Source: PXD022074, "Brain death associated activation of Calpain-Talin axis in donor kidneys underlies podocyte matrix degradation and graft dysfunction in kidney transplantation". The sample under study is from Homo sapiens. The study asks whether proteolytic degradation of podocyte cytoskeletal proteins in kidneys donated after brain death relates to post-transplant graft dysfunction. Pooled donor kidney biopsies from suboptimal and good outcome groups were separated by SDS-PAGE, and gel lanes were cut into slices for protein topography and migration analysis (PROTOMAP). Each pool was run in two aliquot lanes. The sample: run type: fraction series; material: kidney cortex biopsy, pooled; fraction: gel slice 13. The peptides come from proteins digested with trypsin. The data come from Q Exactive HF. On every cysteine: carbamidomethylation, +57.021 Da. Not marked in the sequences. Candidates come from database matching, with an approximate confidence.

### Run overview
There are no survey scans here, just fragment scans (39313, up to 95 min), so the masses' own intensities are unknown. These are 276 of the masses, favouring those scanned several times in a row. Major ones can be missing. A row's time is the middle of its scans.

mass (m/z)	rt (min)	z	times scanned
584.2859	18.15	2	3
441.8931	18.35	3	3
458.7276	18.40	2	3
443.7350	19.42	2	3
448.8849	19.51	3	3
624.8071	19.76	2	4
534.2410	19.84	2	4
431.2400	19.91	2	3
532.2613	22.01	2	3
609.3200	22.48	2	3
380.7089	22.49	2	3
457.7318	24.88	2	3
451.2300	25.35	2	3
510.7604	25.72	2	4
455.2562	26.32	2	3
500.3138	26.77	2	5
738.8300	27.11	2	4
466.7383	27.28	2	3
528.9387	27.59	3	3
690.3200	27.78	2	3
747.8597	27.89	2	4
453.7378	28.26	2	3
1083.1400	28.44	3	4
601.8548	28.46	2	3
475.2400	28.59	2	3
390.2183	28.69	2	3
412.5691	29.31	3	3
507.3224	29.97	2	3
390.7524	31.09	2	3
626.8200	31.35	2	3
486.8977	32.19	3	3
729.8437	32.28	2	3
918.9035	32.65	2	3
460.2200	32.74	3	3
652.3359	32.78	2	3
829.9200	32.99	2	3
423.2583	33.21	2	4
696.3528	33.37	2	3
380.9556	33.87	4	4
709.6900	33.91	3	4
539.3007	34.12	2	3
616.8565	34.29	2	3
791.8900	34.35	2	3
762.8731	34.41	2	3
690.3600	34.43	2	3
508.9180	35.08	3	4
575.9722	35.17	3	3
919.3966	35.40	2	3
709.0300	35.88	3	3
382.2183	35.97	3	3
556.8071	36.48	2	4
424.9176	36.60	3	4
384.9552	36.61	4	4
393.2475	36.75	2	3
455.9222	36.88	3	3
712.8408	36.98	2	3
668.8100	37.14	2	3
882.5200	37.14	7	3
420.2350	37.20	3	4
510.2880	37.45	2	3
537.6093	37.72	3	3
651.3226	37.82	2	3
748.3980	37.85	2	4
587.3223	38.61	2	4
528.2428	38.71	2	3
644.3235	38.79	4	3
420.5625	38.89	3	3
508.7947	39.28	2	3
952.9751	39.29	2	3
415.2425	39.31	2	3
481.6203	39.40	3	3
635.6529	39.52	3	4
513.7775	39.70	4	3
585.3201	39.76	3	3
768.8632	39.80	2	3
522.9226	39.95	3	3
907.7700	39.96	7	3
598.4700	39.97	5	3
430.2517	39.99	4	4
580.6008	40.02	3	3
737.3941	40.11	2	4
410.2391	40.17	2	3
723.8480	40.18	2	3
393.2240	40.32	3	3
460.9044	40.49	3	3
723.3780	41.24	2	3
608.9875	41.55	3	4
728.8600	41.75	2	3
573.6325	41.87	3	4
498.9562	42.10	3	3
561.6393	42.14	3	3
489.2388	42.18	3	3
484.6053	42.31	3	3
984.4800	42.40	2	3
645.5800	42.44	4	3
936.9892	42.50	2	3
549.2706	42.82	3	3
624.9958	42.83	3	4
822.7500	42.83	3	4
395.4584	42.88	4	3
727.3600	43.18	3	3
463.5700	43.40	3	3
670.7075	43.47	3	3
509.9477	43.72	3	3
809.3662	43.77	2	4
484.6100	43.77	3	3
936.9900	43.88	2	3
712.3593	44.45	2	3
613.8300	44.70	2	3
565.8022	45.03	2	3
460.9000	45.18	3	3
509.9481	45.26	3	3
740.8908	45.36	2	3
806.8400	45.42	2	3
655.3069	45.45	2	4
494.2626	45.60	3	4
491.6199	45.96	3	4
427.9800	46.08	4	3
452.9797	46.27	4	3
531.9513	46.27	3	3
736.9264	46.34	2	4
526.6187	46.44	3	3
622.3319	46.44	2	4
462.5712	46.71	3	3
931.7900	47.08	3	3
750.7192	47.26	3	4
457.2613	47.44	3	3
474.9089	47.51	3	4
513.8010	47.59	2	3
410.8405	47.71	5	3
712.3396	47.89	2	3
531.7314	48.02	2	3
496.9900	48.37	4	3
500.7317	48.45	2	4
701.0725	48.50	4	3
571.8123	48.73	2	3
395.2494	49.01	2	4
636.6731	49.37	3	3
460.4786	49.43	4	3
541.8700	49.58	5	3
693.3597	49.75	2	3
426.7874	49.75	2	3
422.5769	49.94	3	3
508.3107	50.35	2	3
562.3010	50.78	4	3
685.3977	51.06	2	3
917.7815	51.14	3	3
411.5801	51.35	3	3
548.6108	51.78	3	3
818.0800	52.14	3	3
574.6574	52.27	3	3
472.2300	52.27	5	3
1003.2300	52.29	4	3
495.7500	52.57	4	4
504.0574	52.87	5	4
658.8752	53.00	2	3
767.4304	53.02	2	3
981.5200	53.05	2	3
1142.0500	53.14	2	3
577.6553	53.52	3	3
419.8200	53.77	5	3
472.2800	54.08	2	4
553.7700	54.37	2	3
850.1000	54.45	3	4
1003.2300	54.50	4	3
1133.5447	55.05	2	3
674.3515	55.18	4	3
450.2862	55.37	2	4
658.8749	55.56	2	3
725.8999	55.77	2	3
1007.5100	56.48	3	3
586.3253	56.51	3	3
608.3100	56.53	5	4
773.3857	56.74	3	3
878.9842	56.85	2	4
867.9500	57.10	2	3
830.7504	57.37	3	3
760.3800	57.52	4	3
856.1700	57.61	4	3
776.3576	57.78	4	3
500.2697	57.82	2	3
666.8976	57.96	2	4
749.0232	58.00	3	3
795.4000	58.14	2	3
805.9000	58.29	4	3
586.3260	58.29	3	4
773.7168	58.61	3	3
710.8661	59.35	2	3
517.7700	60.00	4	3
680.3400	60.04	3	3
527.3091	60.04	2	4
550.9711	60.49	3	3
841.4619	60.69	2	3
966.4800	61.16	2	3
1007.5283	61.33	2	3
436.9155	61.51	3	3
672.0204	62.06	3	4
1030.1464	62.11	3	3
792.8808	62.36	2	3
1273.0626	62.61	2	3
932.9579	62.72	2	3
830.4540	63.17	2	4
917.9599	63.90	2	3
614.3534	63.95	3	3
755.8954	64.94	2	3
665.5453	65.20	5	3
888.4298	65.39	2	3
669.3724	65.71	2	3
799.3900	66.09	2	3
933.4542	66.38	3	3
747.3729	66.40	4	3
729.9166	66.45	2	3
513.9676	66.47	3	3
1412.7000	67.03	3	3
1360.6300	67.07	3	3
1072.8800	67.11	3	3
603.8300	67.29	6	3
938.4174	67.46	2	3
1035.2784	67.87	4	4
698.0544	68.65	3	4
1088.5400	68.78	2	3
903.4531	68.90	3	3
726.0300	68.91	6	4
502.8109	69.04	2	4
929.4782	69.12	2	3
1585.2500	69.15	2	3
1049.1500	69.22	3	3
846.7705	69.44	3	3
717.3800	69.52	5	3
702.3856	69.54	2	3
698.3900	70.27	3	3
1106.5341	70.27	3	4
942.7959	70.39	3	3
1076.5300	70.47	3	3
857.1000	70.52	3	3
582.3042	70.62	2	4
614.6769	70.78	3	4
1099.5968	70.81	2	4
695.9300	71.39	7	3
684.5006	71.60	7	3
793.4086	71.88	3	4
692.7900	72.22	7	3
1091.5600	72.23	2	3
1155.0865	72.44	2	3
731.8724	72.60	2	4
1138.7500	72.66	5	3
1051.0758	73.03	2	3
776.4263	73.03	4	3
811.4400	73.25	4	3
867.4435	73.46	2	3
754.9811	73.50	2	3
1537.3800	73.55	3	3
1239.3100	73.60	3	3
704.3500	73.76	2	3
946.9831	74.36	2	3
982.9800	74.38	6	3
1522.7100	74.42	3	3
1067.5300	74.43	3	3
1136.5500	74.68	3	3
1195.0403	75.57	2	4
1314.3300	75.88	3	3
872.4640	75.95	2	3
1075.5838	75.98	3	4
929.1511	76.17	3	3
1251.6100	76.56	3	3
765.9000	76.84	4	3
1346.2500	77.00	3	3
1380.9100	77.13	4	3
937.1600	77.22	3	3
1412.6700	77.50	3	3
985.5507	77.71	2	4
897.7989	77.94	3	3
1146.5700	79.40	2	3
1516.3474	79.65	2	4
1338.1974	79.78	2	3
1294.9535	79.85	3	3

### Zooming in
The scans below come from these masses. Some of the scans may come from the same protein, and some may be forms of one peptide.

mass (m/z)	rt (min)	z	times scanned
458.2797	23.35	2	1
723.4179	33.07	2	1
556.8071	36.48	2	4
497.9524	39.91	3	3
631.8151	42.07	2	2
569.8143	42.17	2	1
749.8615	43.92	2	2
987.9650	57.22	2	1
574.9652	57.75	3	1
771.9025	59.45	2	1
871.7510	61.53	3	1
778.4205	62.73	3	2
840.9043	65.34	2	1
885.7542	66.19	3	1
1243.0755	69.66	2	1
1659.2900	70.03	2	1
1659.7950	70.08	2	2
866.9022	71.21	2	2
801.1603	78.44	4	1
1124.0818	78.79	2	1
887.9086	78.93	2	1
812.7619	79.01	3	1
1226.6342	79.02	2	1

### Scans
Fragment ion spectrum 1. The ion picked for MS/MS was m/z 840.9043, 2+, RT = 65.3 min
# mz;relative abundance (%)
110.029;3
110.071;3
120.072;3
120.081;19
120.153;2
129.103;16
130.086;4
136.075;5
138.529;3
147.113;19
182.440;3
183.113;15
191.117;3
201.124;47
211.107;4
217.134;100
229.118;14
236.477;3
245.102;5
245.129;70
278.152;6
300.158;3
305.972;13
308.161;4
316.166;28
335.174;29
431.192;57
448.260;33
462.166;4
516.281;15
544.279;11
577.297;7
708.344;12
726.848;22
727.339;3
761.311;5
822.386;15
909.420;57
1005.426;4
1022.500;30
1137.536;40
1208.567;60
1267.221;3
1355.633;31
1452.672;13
Peak labels:
147.113	y1
278.152	y2
335.174	y3
448.260	y4
577.297	y5
708.344	y6
822.386	y7
909.420	y8
1022.500	y9
1137.536	y10
1208.567	y11
1355.633	y12
1452.672	y13
726.848	y13^2
229.118	b2
544.279	b5
129.103	y1-18
130.086	y1-17
211.107	b2-18
308.161	b3-18
201.124	a2
516.281	a5
217.134	PF-28 internal
245.129	PF internal
300.158	ADL internal
316.166	PFA internal
431.192	PFAD internal
462.166	SNME internal
120.081	F immonium
Peptide: EVPFADLSNMEIGMK 99%

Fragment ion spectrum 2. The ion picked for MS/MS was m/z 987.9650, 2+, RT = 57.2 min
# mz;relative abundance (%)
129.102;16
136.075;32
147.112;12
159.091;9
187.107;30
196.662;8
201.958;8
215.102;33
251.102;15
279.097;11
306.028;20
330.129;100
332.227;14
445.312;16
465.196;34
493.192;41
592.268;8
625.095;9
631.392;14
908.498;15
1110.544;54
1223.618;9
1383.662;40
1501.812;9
Peak labels:
147.112	y1
332.227	y3
445.312	y4
631.392	y5
908.498	y7
1110.544	y9
1383.662	y11
215.102	b2
330.129	b3
493.192	b4
129.102	y1-18
187.107	a2
465.196	a4
251.102	DY-28 internal
279.097	DY internal
136.075	Y immonium
159.091	W immonium
Peptide: DVDYVCISDNYWLGKK 99%

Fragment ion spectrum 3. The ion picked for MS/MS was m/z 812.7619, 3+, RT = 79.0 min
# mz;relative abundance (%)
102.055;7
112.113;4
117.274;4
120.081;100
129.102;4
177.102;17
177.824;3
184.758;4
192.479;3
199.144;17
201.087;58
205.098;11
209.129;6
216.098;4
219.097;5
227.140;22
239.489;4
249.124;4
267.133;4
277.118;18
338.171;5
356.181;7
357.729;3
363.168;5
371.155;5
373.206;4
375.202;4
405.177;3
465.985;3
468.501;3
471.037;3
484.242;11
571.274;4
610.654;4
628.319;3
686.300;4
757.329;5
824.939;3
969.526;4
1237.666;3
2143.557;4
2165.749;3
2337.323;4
Peak labels:
219.097	y2
227.140	b2
356.181	b3
484.242	b4
571.274	b5
686.300	b6
757.329	b7
628.319	b11^2
201.087	y2-18
405.177	y4-18
209.129	b2-18
338.171	b3-18
1237.666	b11-18
112.113	a1
199.144	a2
177.102	GF-28 internal
205.098	GF internal
216.098	QS internal
249.124	FE-28 internal
277.118	FE internal
363.168	TNF internal
375.202	NFL internal
102.055	E immonium
120.081	F immonium
Peptide: [Delta:H(2)C(2)]-ISEQSDAKLKEIVTNFLAGFEA 40%

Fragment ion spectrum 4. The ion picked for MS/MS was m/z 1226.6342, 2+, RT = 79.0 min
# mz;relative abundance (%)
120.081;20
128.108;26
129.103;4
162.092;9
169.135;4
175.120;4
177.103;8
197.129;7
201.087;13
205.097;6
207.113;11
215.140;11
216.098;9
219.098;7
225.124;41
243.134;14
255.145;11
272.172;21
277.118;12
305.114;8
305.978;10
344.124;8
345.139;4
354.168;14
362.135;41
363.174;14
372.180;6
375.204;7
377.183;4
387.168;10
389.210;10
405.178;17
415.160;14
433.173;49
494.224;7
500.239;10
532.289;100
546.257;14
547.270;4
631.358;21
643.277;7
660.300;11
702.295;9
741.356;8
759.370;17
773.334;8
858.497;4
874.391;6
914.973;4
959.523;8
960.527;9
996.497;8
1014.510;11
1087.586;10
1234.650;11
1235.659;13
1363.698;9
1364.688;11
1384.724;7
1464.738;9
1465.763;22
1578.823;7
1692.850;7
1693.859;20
Peak labels:
219.098	y2
494.224	y5
243.134	b2
372.180	b3
500.239	b4
702.295	b6
773.334	b7
1014.510	b9
1384.724	b12
201.087	y2-18
405.178	y4-18
225.124	b2-18
354.168	b3-18
996.497	b9-18
914.973	b16-17^2
128.108	a1
215.140	a2
345.139	SEQ internal
375.204	NFL internal
120.081	F immonium
Peptide: [Acetyl]-ISEQSDAKLKEIVTNFLAGFEA 40%

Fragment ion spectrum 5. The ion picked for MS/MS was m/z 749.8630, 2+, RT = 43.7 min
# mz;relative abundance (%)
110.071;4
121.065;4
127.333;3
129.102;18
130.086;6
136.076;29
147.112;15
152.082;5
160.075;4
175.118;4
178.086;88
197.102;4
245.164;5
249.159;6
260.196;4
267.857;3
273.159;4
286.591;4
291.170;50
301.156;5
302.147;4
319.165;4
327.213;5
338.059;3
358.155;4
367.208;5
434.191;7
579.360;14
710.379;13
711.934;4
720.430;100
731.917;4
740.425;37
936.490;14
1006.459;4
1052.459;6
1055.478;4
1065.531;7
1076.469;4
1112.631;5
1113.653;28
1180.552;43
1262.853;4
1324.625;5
Peak labels:
147.112	y1
260.196	y2
579.360	y4
936.490	y7
1065.531	y8
1180.552	y9
319.165	b2
434.191	b3
1076.469	b8
129.102	y1-18
130.086	y1-17
301.156	b2-18
178.086	a1
291.170	a2
136.076	Y immonium
Peptide: [Acetyl]-YIDENQDRYIK 85%

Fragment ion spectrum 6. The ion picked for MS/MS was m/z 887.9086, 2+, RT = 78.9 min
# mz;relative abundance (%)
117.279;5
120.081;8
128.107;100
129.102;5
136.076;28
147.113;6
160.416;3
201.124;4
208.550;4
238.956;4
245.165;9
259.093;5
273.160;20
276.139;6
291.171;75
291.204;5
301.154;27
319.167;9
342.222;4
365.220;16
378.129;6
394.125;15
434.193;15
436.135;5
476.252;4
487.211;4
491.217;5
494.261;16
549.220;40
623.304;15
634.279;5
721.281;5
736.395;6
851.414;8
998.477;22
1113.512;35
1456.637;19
Peak labels:
147.113	y1
365.220	y3
494.261	y4
623.304	y5
736.395	y6
851.414	y7
998.477	y8
1113.512	y9
1456.637	y12
319.167	b2
434.193	b3
549.220	b4
129.102	y1-18
201.124	y2-17
476.252	y4-18
301.154	b2-18
128.107	a1
291.171	a2
259.093	EE internal
378.129	DFD internal
394.125	YDD internal
491.217	DIDF internal
120.081	F immonium
136.076	Y immonium
Peptide: [Acetyl]-LYDDIDFDIEEFAK 90%

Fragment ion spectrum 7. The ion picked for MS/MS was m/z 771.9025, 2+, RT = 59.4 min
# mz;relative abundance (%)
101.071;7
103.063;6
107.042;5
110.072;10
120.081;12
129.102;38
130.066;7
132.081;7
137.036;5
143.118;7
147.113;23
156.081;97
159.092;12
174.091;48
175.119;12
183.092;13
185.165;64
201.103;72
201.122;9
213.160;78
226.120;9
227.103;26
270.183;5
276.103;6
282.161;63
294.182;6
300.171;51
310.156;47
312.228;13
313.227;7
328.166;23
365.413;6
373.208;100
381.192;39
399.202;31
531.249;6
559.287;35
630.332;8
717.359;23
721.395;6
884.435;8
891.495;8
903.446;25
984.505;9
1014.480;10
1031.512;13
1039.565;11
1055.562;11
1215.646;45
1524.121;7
Peak labels:
147.113	y1
373.208	y3
559.287	y4
630.332	y5
717.359	y6
903.446	y8
1031.512	y9
1215.646	y11
328.166	b2
399.202	b3
984.505	b9
129.102	y1-18
1014.480	y9-17
310.156	b2-18
381.192	b3-18
201.103	a1
300.171	a2
227.103	PE internal
101.071	Q immonium
159.092	W immonium
Peptide: [Acetyl]-WVAIQSVSAWPEK 85%

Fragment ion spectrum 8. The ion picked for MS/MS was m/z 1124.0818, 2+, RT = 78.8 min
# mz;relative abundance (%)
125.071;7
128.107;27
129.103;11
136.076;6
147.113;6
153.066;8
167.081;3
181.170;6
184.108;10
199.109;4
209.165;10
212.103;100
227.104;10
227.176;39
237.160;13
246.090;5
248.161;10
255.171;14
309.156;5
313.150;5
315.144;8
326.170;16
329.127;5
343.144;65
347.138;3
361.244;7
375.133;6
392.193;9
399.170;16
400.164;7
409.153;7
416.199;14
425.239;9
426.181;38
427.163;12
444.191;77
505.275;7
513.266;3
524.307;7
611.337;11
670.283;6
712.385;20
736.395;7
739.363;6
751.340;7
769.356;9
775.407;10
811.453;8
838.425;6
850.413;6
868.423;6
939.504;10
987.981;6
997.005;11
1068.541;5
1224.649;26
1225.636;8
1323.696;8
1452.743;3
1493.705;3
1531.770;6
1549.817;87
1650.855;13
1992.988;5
Peak labels:
147.113	y1
248.161	y2
361.244	y3
524.307	y4
611.337	y5
712.385	y6
811.453	y7
939.504	y8
1068.541	y9
1224.649	y11
1323.696	y12
1452.743	y13
1549.817	y14
775.407	y14^2
1650.855	y15
1992.988	y18
997.005	y18^2
255.171	b2
129.103	y1-18
1531.770	y14-18
987.981	y18-18^2
237.160	b2-18
128.107	a1
227.176	a2
326.170	PEV internal
329.127	NMT-18 internal
343.144	PNM internal
347.138	NMT internal
425.239	PEVV internal
444.191	PNMT internal
670.283	PNMTPE internal
136.076	Y immonium
Peptide: [Acetyl]-LVPNMTPEVVGEQVTSYLTK 85%

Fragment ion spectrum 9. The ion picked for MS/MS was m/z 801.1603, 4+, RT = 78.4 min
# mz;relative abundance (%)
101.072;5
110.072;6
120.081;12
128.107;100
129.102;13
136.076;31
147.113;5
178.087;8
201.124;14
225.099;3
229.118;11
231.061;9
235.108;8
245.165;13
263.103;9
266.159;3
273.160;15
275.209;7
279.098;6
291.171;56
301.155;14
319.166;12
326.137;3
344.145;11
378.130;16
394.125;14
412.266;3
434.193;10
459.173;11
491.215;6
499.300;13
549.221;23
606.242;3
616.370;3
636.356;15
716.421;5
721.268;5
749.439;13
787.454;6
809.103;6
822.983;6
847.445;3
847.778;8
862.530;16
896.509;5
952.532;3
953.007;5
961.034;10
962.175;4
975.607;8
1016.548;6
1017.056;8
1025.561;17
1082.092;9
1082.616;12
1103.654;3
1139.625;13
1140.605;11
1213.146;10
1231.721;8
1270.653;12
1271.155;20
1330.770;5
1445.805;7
Relative to scan 6, this peptide measures about 1426.81 Da heavier. The peaks in common include that scan's b2, b3, b4 and y1.
Peak labels:
147.113	y1
275.209	y2
412.266	y3
499.300	y4
636.356	y5
749.439	y6
862.530	y7
975.607	y8
1103.654	y9
1231.721	y11
616.370	y11^2
1330.770	y12
1445.805	y13
787.454	y14^2
822.983	y15^2
896.509	y16^2
961.034	y17^2
1025.561	y18^2
1082.092	y19^2
1139.625	y20^2
1213.146	y21^2
809.103	y21^3
1270.653	y22^2
847.445	y22^3
319.166	b2
434.193	b3
549.221	b4
129.102	y1-18
952.532	y17-17^2
1016.548	y18-18^2
1017.056	y18-17^2
301.155	b2-18
128.107	a1
291.171	a2
201.124	DI-28 internal
225.099	HS internal
229.118	DI internal
231.061	DD internal
235.108	DF-28 internal
263.103	DF internal
266.159	HK internal
279.098	YD internal
344.145	DDI internal
378.130	DFD internal
394.125	YDD internal
459.173	DDID internal
491.215	DIDF internal
101.072	Q immonium
110.072	H immonium
120.081	F immonium
136.076	Y immonium
847.778	y22^3 isotope
1271.155	y22^2 isotope
Peptide: [Acetyl]-LYDDIDFDIEEFAKDVGAQILLHSHKK 85%

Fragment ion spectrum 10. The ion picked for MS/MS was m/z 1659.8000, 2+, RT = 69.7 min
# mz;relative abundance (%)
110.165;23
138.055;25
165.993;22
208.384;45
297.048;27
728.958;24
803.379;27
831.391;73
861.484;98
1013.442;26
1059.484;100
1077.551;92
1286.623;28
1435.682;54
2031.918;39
Peak labels:
861.484	y7
1077.551	y9
1435.682	y12
831.391	b7
1059.484	b9
1286.623	b11
Peptide: TVCIYGHLDVQPAALEDGWDSEPFTLVER selected as M+1 60%

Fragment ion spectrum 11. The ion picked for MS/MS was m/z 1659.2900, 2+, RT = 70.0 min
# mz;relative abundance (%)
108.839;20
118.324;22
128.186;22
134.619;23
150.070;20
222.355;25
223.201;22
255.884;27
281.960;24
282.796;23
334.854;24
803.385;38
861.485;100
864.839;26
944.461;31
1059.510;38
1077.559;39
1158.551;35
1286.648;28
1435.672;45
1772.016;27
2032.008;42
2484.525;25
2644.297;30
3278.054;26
Peak labels:
861.485	y7
1077.559	y9
1435.672	y12
944.461	b8
1059.510	b9
1158.551	b10
Peptide: TVCIYGHLDVQPAALEDGWDSEPFTLVER 60%

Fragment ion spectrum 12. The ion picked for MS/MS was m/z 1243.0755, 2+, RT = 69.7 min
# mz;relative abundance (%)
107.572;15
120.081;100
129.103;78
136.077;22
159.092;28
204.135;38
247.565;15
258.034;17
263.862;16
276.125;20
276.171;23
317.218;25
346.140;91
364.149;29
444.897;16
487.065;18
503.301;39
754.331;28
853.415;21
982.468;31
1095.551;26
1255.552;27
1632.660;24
Peak labels:
204.135	y2
317.218	y3
503.301	y4
982.468	y8
1095.551	y9
364.149	b3
754.331	b6
853.415	b7
129.103	y1-18
346.140	b3-18
276.171	FK internal
120.081	F immonium
136.077	Y immonium
159.092	W immonium
Peptide: DTFFKDVDYVCISDNYWLGK 90%

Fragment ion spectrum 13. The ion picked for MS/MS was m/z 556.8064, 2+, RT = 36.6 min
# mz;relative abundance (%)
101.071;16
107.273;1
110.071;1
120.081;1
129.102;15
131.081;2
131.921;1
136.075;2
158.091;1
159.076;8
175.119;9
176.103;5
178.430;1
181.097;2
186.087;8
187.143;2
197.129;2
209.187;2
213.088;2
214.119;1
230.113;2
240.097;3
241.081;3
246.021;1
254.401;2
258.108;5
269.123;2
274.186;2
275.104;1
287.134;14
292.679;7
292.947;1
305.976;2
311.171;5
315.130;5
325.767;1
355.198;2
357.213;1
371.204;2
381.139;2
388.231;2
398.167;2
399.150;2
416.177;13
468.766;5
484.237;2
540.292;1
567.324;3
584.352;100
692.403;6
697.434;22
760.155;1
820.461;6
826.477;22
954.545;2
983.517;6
Peak labels:
175.119	y1
274.186	y2
388.231	y3
584.352	y5
292.679	y5^2
697.434	y6
826.477	y7
159.076	b2
287.134	b3
416.177	b4
158.091	y1-17
371.204	y3-17
567.324	y5-17
468.766	y8-18^2
269.123	b3-18
398.167	b4-18
399.150	b4-17
131.081	a2
186.087	GQ internal
197.129	PV internal
214.119	VN internal
230.113	QE-28 internal
240.097	QE-18 internal
258.108	QE internal
311.171	PVN internal
315.130	GQE internal
101.071	Q immonium
Peptide: TGQEIPVNVR 99%

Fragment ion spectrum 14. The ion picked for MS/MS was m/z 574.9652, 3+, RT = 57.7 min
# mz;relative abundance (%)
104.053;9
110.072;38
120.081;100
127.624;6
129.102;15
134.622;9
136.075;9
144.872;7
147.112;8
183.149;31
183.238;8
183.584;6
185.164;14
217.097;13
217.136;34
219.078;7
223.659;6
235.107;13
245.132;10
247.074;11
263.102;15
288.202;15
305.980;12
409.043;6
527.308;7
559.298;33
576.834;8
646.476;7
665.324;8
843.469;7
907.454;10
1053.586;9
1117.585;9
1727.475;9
Peak labels:
147.112	y1
665.324	y5
907.454	y7
1117.585	y9
559.298	y9^2
263.102	b2
129.102	y1-18
1053.586	y9-64
235.107	a2
217.136	MI-28 internal
219.078	DM-28 internal
245.132	MI internal
247.074	DM internal
104.053	M immonium
120.081	F immonium
Peptide: FDMIVPILEKM[Oxidation]QDK 90%

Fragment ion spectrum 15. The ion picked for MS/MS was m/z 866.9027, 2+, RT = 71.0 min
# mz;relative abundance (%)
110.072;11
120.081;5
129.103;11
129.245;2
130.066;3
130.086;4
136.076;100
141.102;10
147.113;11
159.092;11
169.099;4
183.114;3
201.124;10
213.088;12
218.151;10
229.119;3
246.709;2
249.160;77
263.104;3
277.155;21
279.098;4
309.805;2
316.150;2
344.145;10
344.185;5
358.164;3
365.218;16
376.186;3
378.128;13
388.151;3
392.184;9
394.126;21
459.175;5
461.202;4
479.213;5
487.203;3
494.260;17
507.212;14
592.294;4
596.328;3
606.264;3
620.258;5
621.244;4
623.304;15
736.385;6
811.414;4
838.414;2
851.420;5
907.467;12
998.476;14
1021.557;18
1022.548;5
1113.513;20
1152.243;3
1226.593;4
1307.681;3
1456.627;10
Relative to scan 6, the neutral mass is about 42.01 Da lighter. Shared peaks include scan 6's y3, y4, y5, y6, y7, y8, y9 and y12. Shifted by that mass: scan 6's b2 to 277.155, b3 to 392.184, b4 to 507.212.
Peak labels:
147.113	y1
218.151	y2
365.218	y3
494.260	y4
623.304	y5
736.385	y6
851.420	y7
998.476	y8
1113.513	y9
1226.593	y10
1456.627	y12
277.155	b2
392.184	b3
507.212	b4
129.103	y1-18
130.086	y1-17
201.124	y2-17
249.160	a2
479.213	a4
229.119	DI internal
263.104	DF internal
279.098	YD internal
344.145	DDI internal
358.164	DIE internal
376.186	IDF internal
378.128	DFD internal
394.126	YDD internal
459.175	DDID internal
487.203	DIEE internal
120.081	F immonium
136.076	Y immonium
Peptide: LYDDIDFDIEEFAK 99%

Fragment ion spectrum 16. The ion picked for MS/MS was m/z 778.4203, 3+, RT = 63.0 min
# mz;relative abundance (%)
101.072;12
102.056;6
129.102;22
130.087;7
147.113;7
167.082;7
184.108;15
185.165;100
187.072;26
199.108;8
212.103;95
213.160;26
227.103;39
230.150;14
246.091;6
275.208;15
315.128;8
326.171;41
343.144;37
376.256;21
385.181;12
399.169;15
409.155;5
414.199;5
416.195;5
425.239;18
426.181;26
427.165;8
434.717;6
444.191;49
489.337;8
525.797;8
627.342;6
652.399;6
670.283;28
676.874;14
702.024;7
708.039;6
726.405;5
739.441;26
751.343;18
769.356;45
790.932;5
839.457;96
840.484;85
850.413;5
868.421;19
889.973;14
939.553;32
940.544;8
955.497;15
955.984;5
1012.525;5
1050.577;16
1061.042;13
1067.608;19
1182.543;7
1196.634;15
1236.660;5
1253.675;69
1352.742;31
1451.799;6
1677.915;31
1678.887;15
Peak labels:
147.113	y1
275.208	y2
376.256	y3
489.337	y4
652.399	y5
739.441	y6
840.484	y7
939.553	y8
1067.608	y9
1253.675	y11
627.342	y11^2
1352.742	y12
676.874	y12^2
1451.799	y13
726.405	y13^2
790.932	y14^2
1677.915	y15
839.457	y15^2
889.973	y16^2
955.497	y17^2
1012.525	y18^2
1061.042	y19^2
213.160	b2
129.102	y1-18
130.087	y1-17
1050.577	y9-17
525.797	y9-17^2
1236.660	y11-17
185.165	a2
184.108	PN-28 internal
187.072	GE internal
199.108	TP internal
212.103	PN internal
227.103	PE internal
230.150	TK internal
246.091	NM internal
315.128	GEQ internal
326.171	PEV internal
343.144	PNM internal
414.199	VGEQ internal
425.239	PEVV internal
444.191	PNMT internal
670.283	PNMTPE internal
101.072	Q immonium
102.056	E immonium
Peptide: LVPNMTPEVVGEQVTSYLTKK 99%

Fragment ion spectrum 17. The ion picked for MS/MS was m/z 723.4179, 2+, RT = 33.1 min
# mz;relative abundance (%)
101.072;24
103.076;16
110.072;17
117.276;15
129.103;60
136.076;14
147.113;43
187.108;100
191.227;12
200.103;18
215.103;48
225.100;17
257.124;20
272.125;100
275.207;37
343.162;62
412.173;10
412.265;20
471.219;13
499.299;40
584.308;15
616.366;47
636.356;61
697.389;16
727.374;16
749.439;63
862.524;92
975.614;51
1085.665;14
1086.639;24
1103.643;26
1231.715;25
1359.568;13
Relative to scan 9, the neutral mass is about 1755.79 Da lighter. The peaks in common include that scan's y3, y4, y5, y6, y7, y8, y11 and y11^2.
Peak labels:
147.113	y1
275.207	y2
412.265	y3
499.299	y4
636.356	y5
749.439	y6
862.524	y7
975.614	y8
1231.715	y11
616.366	y11^2
215.103	b2
272.125	b3
343.162	b4
471.219	b5
584.308	b6
697.389	b7
129.103	y1-18
1085.665	y9-18
1086.639	y9-17
187.108	a2
200.103	AQ internal
225.100	HS internal
257.124	GAQ internal
101.072	Q immonium
110.072	H immonium
Peptide: DVGAQILLHSHKK 99%

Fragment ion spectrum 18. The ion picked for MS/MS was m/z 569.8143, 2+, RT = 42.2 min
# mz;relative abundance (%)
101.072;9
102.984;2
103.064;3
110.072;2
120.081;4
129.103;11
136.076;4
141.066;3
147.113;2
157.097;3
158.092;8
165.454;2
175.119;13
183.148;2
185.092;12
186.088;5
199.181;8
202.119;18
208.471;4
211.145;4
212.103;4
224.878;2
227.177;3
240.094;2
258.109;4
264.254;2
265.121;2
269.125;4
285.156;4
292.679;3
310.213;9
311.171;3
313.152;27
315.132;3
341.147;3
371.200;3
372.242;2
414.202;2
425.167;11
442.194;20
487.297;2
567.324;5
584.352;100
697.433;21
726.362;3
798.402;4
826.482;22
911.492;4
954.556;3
Compared with scan 13, the neutral mass is about 26.02 Da heavier. The peaks in common include scan 13's y1, y5, y5^2, y6 and y7. Moved by the same mass: that scan's b2 to 185.092, b3 to 313.152, b4 to 442.194.
Peak labels:
175.119	y1
487.297	y4
584.352	y5
292.679	y5^2
697.433	y6
826.482	y7
185.092	b2
313.152	b3
442.194	b4
158.092	y1-17
371.200	y3-17
567.324	y5-17
425.167	b4-17
157.097	a2
285.156	a3
414.202	a4
183.148	IP-28 internal
186.088	GQ internal
211.145	IP internal
258.109	QE internal
310.213	IPV internal
311.171	PVN internal
315.132	GQE internal
101.072	Q immonium
Peptide: [Delta:H(2)C(2)]-TGQEIPVNVR 85%

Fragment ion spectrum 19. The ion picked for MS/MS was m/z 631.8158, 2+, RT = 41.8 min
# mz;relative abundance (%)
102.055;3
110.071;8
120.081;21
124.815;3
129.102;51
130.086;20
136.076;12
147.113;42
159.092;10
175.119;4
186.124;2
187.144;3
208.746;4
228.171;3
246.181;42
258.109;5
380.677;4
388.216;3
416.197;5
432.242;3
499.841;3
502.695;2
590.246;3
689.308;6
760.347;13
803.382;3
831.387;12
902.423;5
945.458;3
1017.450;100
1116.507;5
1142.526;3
Peak labels:
147.113	y1
246.181	y2
432.242	y4
590.246	b4
689.308	b5
760.347	b6
380.677	b6^2
831.387	b7
416.197	b7^2
902.423	b8
1017.450	b9
1116.507	b10
129.102	y1-18
130.086	y1-17
228.171	y2-18
258.109	AAD internal
102.055	E immonium
Peptide: [Delta:H(2)C(2)]-RMM[Oxidation]EVAAADVK 45% / [Delta:H(2)C(2)]-RM[Oxidation]MEVAAADVK 20%
The peaks do not settle the modification site.

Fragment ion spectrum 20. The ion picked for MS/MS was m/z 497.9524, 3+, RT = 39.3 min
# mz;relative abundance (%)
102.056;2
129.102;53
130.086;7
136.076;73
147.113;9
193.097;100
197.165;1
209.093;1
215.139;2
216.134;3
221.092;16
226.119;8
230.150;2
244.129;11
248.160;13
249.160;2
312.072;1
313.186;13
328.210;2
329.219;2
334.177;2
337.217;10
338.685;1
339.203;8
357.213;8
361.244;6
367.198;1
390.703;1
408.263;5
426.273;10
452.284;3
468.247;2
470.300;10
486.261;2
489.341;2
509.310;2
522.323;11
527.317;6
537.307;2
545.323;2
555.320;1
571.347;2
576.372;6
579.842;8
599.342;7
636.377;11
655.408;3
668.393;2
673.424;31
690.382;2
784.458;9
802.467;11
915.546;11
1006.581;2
Peak labels:
147.113	y1
248.160	y2
361.244	y3
489.341	y4
576.372	y5
673.424	y6
337.217	y6^2
802.467	y7
915.546	y8
522.323	y9^2
579.842	y10^2
636.377	y11^2
221.092	b2
334.177	b3
690.382	b6
129.102	y1-18
130.086	y1-17
230.150	y2-18
655.408	y6-18
328.210	y6-18^2
784.458	y7-18
193.097	a2
215.139	IT internal
216.134	SK internal
244.129	DK internal
313.186	PSK internal
329.219	SKI internal
357.213	LDK internal
426.273	PSKI internal
470.300	LDKL internal
527.317	PSKIT internal
102.056	E immonium
136.076	Y immonium
Peptide: GYLDKLEPSKITK 99%

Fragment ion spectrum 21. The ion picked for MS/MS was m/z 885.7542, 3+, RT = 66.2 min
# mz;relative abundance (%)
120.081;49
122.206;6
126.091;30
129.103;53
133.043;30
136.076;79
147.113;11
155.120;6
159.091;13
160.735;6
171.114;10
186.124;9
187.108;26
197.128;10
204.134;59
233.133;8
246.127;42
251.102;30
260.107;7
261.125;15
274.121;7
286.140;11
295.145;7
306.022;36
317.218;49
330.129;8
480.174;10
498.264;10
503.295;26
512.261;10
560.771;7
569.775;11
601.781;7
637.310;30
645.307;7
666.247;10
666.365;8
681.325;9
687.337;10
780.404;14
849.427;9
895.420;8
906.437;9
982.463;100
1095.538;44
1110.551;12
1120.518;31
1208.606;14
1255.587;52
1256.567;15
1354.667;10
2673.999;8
Relative to scan 12, the neutral mass is about 170.10 Da heavier. Recurring here: that scan's y2, y3, y4, y8 and y9.
Peak labels:
147.113	y1
204.134	y2
317.218	y3
503.295	y4
666.365	y5
780.404	y6
895.420	y7
982.463	y8
1095.538	y9
1255.587	y10
171.114	b1
286.140	b2
681.325	b5
512.261	b8^2
569.775	b9^2
129.103	y1-18
186.124	y2-18
187.108	y2-17
906.437	b7-18
560.771	b9-18^2
246.127	CI-28 internal
260.107	VC internal
274.121	CI internal
295.145	FF internal
330.129	DVD internal
480.174	SDNY internal
120.081	F immonium
133.043	C(cam) immonium
136.076	Y immonium
159.091	W immonium
Peptide: [Acetyl]-KDTFFKDVDYVCISDNYWLGK 90%

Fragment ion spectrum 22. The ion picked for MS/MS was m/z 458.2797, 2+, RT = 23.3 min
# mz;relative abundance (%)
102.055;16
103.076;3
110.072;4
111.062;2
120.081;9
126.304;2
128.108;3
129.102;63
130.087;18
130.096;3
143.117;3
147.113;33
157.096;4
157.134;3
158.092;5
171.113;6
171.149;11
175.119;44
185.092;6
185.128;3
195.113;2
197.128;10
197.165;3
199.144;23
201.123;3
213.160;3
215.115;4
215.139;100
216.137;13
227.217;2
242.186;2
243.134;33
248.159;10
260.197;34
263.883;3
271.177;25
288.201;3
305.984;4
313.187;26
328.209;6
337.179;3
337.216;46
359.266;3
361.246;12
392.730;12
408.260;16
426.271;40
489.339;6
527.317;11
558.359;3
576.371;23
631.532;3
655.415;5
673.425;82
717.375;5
Against scan 20, this peptide measures about 576.29 Da lighter. Shared peaks include that scan's y1, y2, y3, y4, y5, y6 and y6^2.
Peak labels:
147.113	y1
248.159	y2
361.246	y3
489.339	y4
576.371	y5
673.425	y6
337.216	y6^2
243.134	b2
129.102	y1-18
130.087	y1-17
558.359	y5-18
655.415	y6-18
328.209	y6-18^2
392.730	y7-18^2
215.139	a2
157.096	PS-28 internal
185.092	PS internal
242.186	KI internal
313.187	PSK internal
426.271	PSKI internal
527.317	PSKIT internal
102.055	E immonium
Peptide: LEPSKITK 99%

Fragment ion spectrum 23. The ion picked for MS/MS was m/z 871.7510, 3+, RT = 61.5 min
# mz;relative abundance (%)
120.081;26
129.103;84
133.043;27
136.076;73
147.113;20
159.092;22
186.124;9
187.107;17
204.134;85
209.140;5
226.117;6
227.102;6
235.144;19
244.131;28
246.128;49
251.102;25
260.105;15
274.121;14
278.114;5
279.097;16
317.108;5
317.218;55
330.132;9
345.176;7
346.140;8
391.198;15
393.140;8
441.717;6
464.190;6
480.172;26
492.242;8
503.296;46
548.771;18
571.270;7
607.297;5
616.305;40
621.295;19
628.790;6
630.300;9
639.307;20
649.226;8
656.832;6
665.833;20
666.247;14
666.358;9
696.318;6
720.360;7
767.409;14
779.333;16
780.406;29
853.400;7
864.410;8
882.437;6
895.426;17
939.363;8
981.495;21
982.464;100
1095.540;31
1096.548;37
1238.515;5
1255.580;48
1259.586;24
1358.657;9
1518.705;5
Compared with scan 21, this peptide measures about 42.01 Da lighter. Recurring here: that scan's y3, y4, y5, y6, y7, y8, y9 and y10. Moved by the same mass, divided by the ion's charge: that scan's b2 to 244.131, b5 to 639.307, b9^2 to 548.771.
Peak labels:
147.113	y1
204.134	y2
317.218	y3
503.296	y4
666.358	y5
780.406	y6
895.426	y7
982.464	y8
1095.540	y9
1255.580	y10
244.131	b2
345.176	b3
492.242	b4
639.307	b5
767.409	b6
882.437	b7
441.717	b7^2
981.495	b8
1096.548	b9
548.771	b9^2
1259.586	b10
630.300	b10^2
1358.657	b11
1518.705	b12
129.103	y1-18
186.124	y2-18
187.107	y2-17
226.117	b2-18
227.102	b2-17
621.295	b5-18
864.410	b7-18
246.128	CI-28 internal
251.102	DY-28 internal
260.105	VC internal
274.121	CI internal
278.114	NY internal
279.097	DY internal
317.108	SDN internal
391.198	FKD internal
393.140	DNY internal
464.190	NYW internal
480.172	SDNY internal
120.081	F immonium
133.043	C(cam) immonium
136.076	Y immonium
159.092	W immonium
Peptide: KDTFFKDVDYVCISDNYWLGK 99%

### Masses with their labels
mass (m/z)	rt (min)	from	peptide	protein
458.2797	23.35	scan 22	LEPSKITK	ATP5F1A
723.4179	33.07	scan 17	DVGAQILLHSHKK	CNDP2
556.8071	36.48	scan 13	TGQEIPVNVR	CNDP2
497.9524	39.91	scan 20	GYLDKLEPSKITK	ATP5F1A
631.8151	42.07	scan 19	[Delta:H(2)C(2)]-RMM[Oxidation]EVAAADVK (only a guess)	CNDP2, if the peptide is right
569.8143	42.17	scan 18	[Delta:H(2)C(2)]-TGQEIPVNVR	CNDP2
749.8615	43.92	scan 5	[Acetyl]-YIDENQDRYIK	CNDP2
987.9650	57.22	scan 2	DVDYVCISDNYWLGKK	CNDP2
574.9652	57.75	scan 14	FDMIVPILEKM[Oxidation]QDK	ILK
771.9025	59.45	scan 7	[Acetyl]-WVAIQSVSAWPEK	CNDP2
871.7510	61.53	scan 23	KDTFFKDVDYVCISDNYWLGK	CNDP2
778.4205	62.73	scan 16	LVPNMTPEVVGEQVTSYLTKK	CNDP2
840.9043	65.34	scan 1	EVPFADLSNMEIGMK	ILK
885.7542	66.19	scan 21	[Acetyl]-KDTFFKDVDYVCISDNYWLGK	CNDP2
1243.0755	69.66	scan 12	DTFFKDVDYVCISDNYWLGK	CNDP2
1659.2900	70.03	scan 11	TVCIYGHLDVQPAALEDGWDSEPFTLVER (uncertain)	CNDP2, if the peptide is right
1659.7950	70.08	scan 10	TVCIYGHLDVQPAALEDGWDSEPFTLVER selected as M+1 (uncertain)	CNDP2, if the peptide is right
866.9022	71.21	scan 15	LYDDIDFDIEEFAK	CNDP2
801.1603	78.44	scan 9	[Acetyl]-LYDDIDFDIEEFAKDVGAQILLHSHKK	CNDP2
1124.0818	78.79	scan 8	[Acetyl]-LVPNMTPEVVGEQVTSYLTK	CNDP2
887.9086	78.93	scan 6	[Acetyl]-LYDDIDFDIEEFAK	CNDP2
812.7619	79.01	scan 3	[Delta:H(2)C(2)]-ISEQSDAKLKEIVTNFLAGFEA (only a guess)	ATP5F1A, if the peptide is right
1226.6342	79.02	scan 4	[Acetyl]-ISEQSDAKLKEIVTNFLAGFEA (only a guess)	ATP5F1A, if the peptide is right

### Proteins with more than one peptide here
- Scans 1 and 14: 2 peptides of Scaffold protein ILK (ILK, Q13418). These scans cover residues 389-403 and 439-452 of its 452 residues.
- Scans 2, 5, 6, 7, 8, 9, 12, 13, 15, 16, 17, 18, 21 and 23: 11 peptides of Cytosolic non-specific dipeptidase (CNDP2, Q96KP4). These scans cover residues 10-20, 25-37, 150-159, 181-202, 276-302 and 344-364 of its 475 residues. Scans 10, 11 and 19 may belong here too.
- Scans 20 and 22: 2 peptides of ATP synthase F(1) complex subunit alpha, mitochondrial (ATP5F1A, P25705). These scans cover residues 494-506 of its 553 residues. Scans 3 and 4 may belong here too.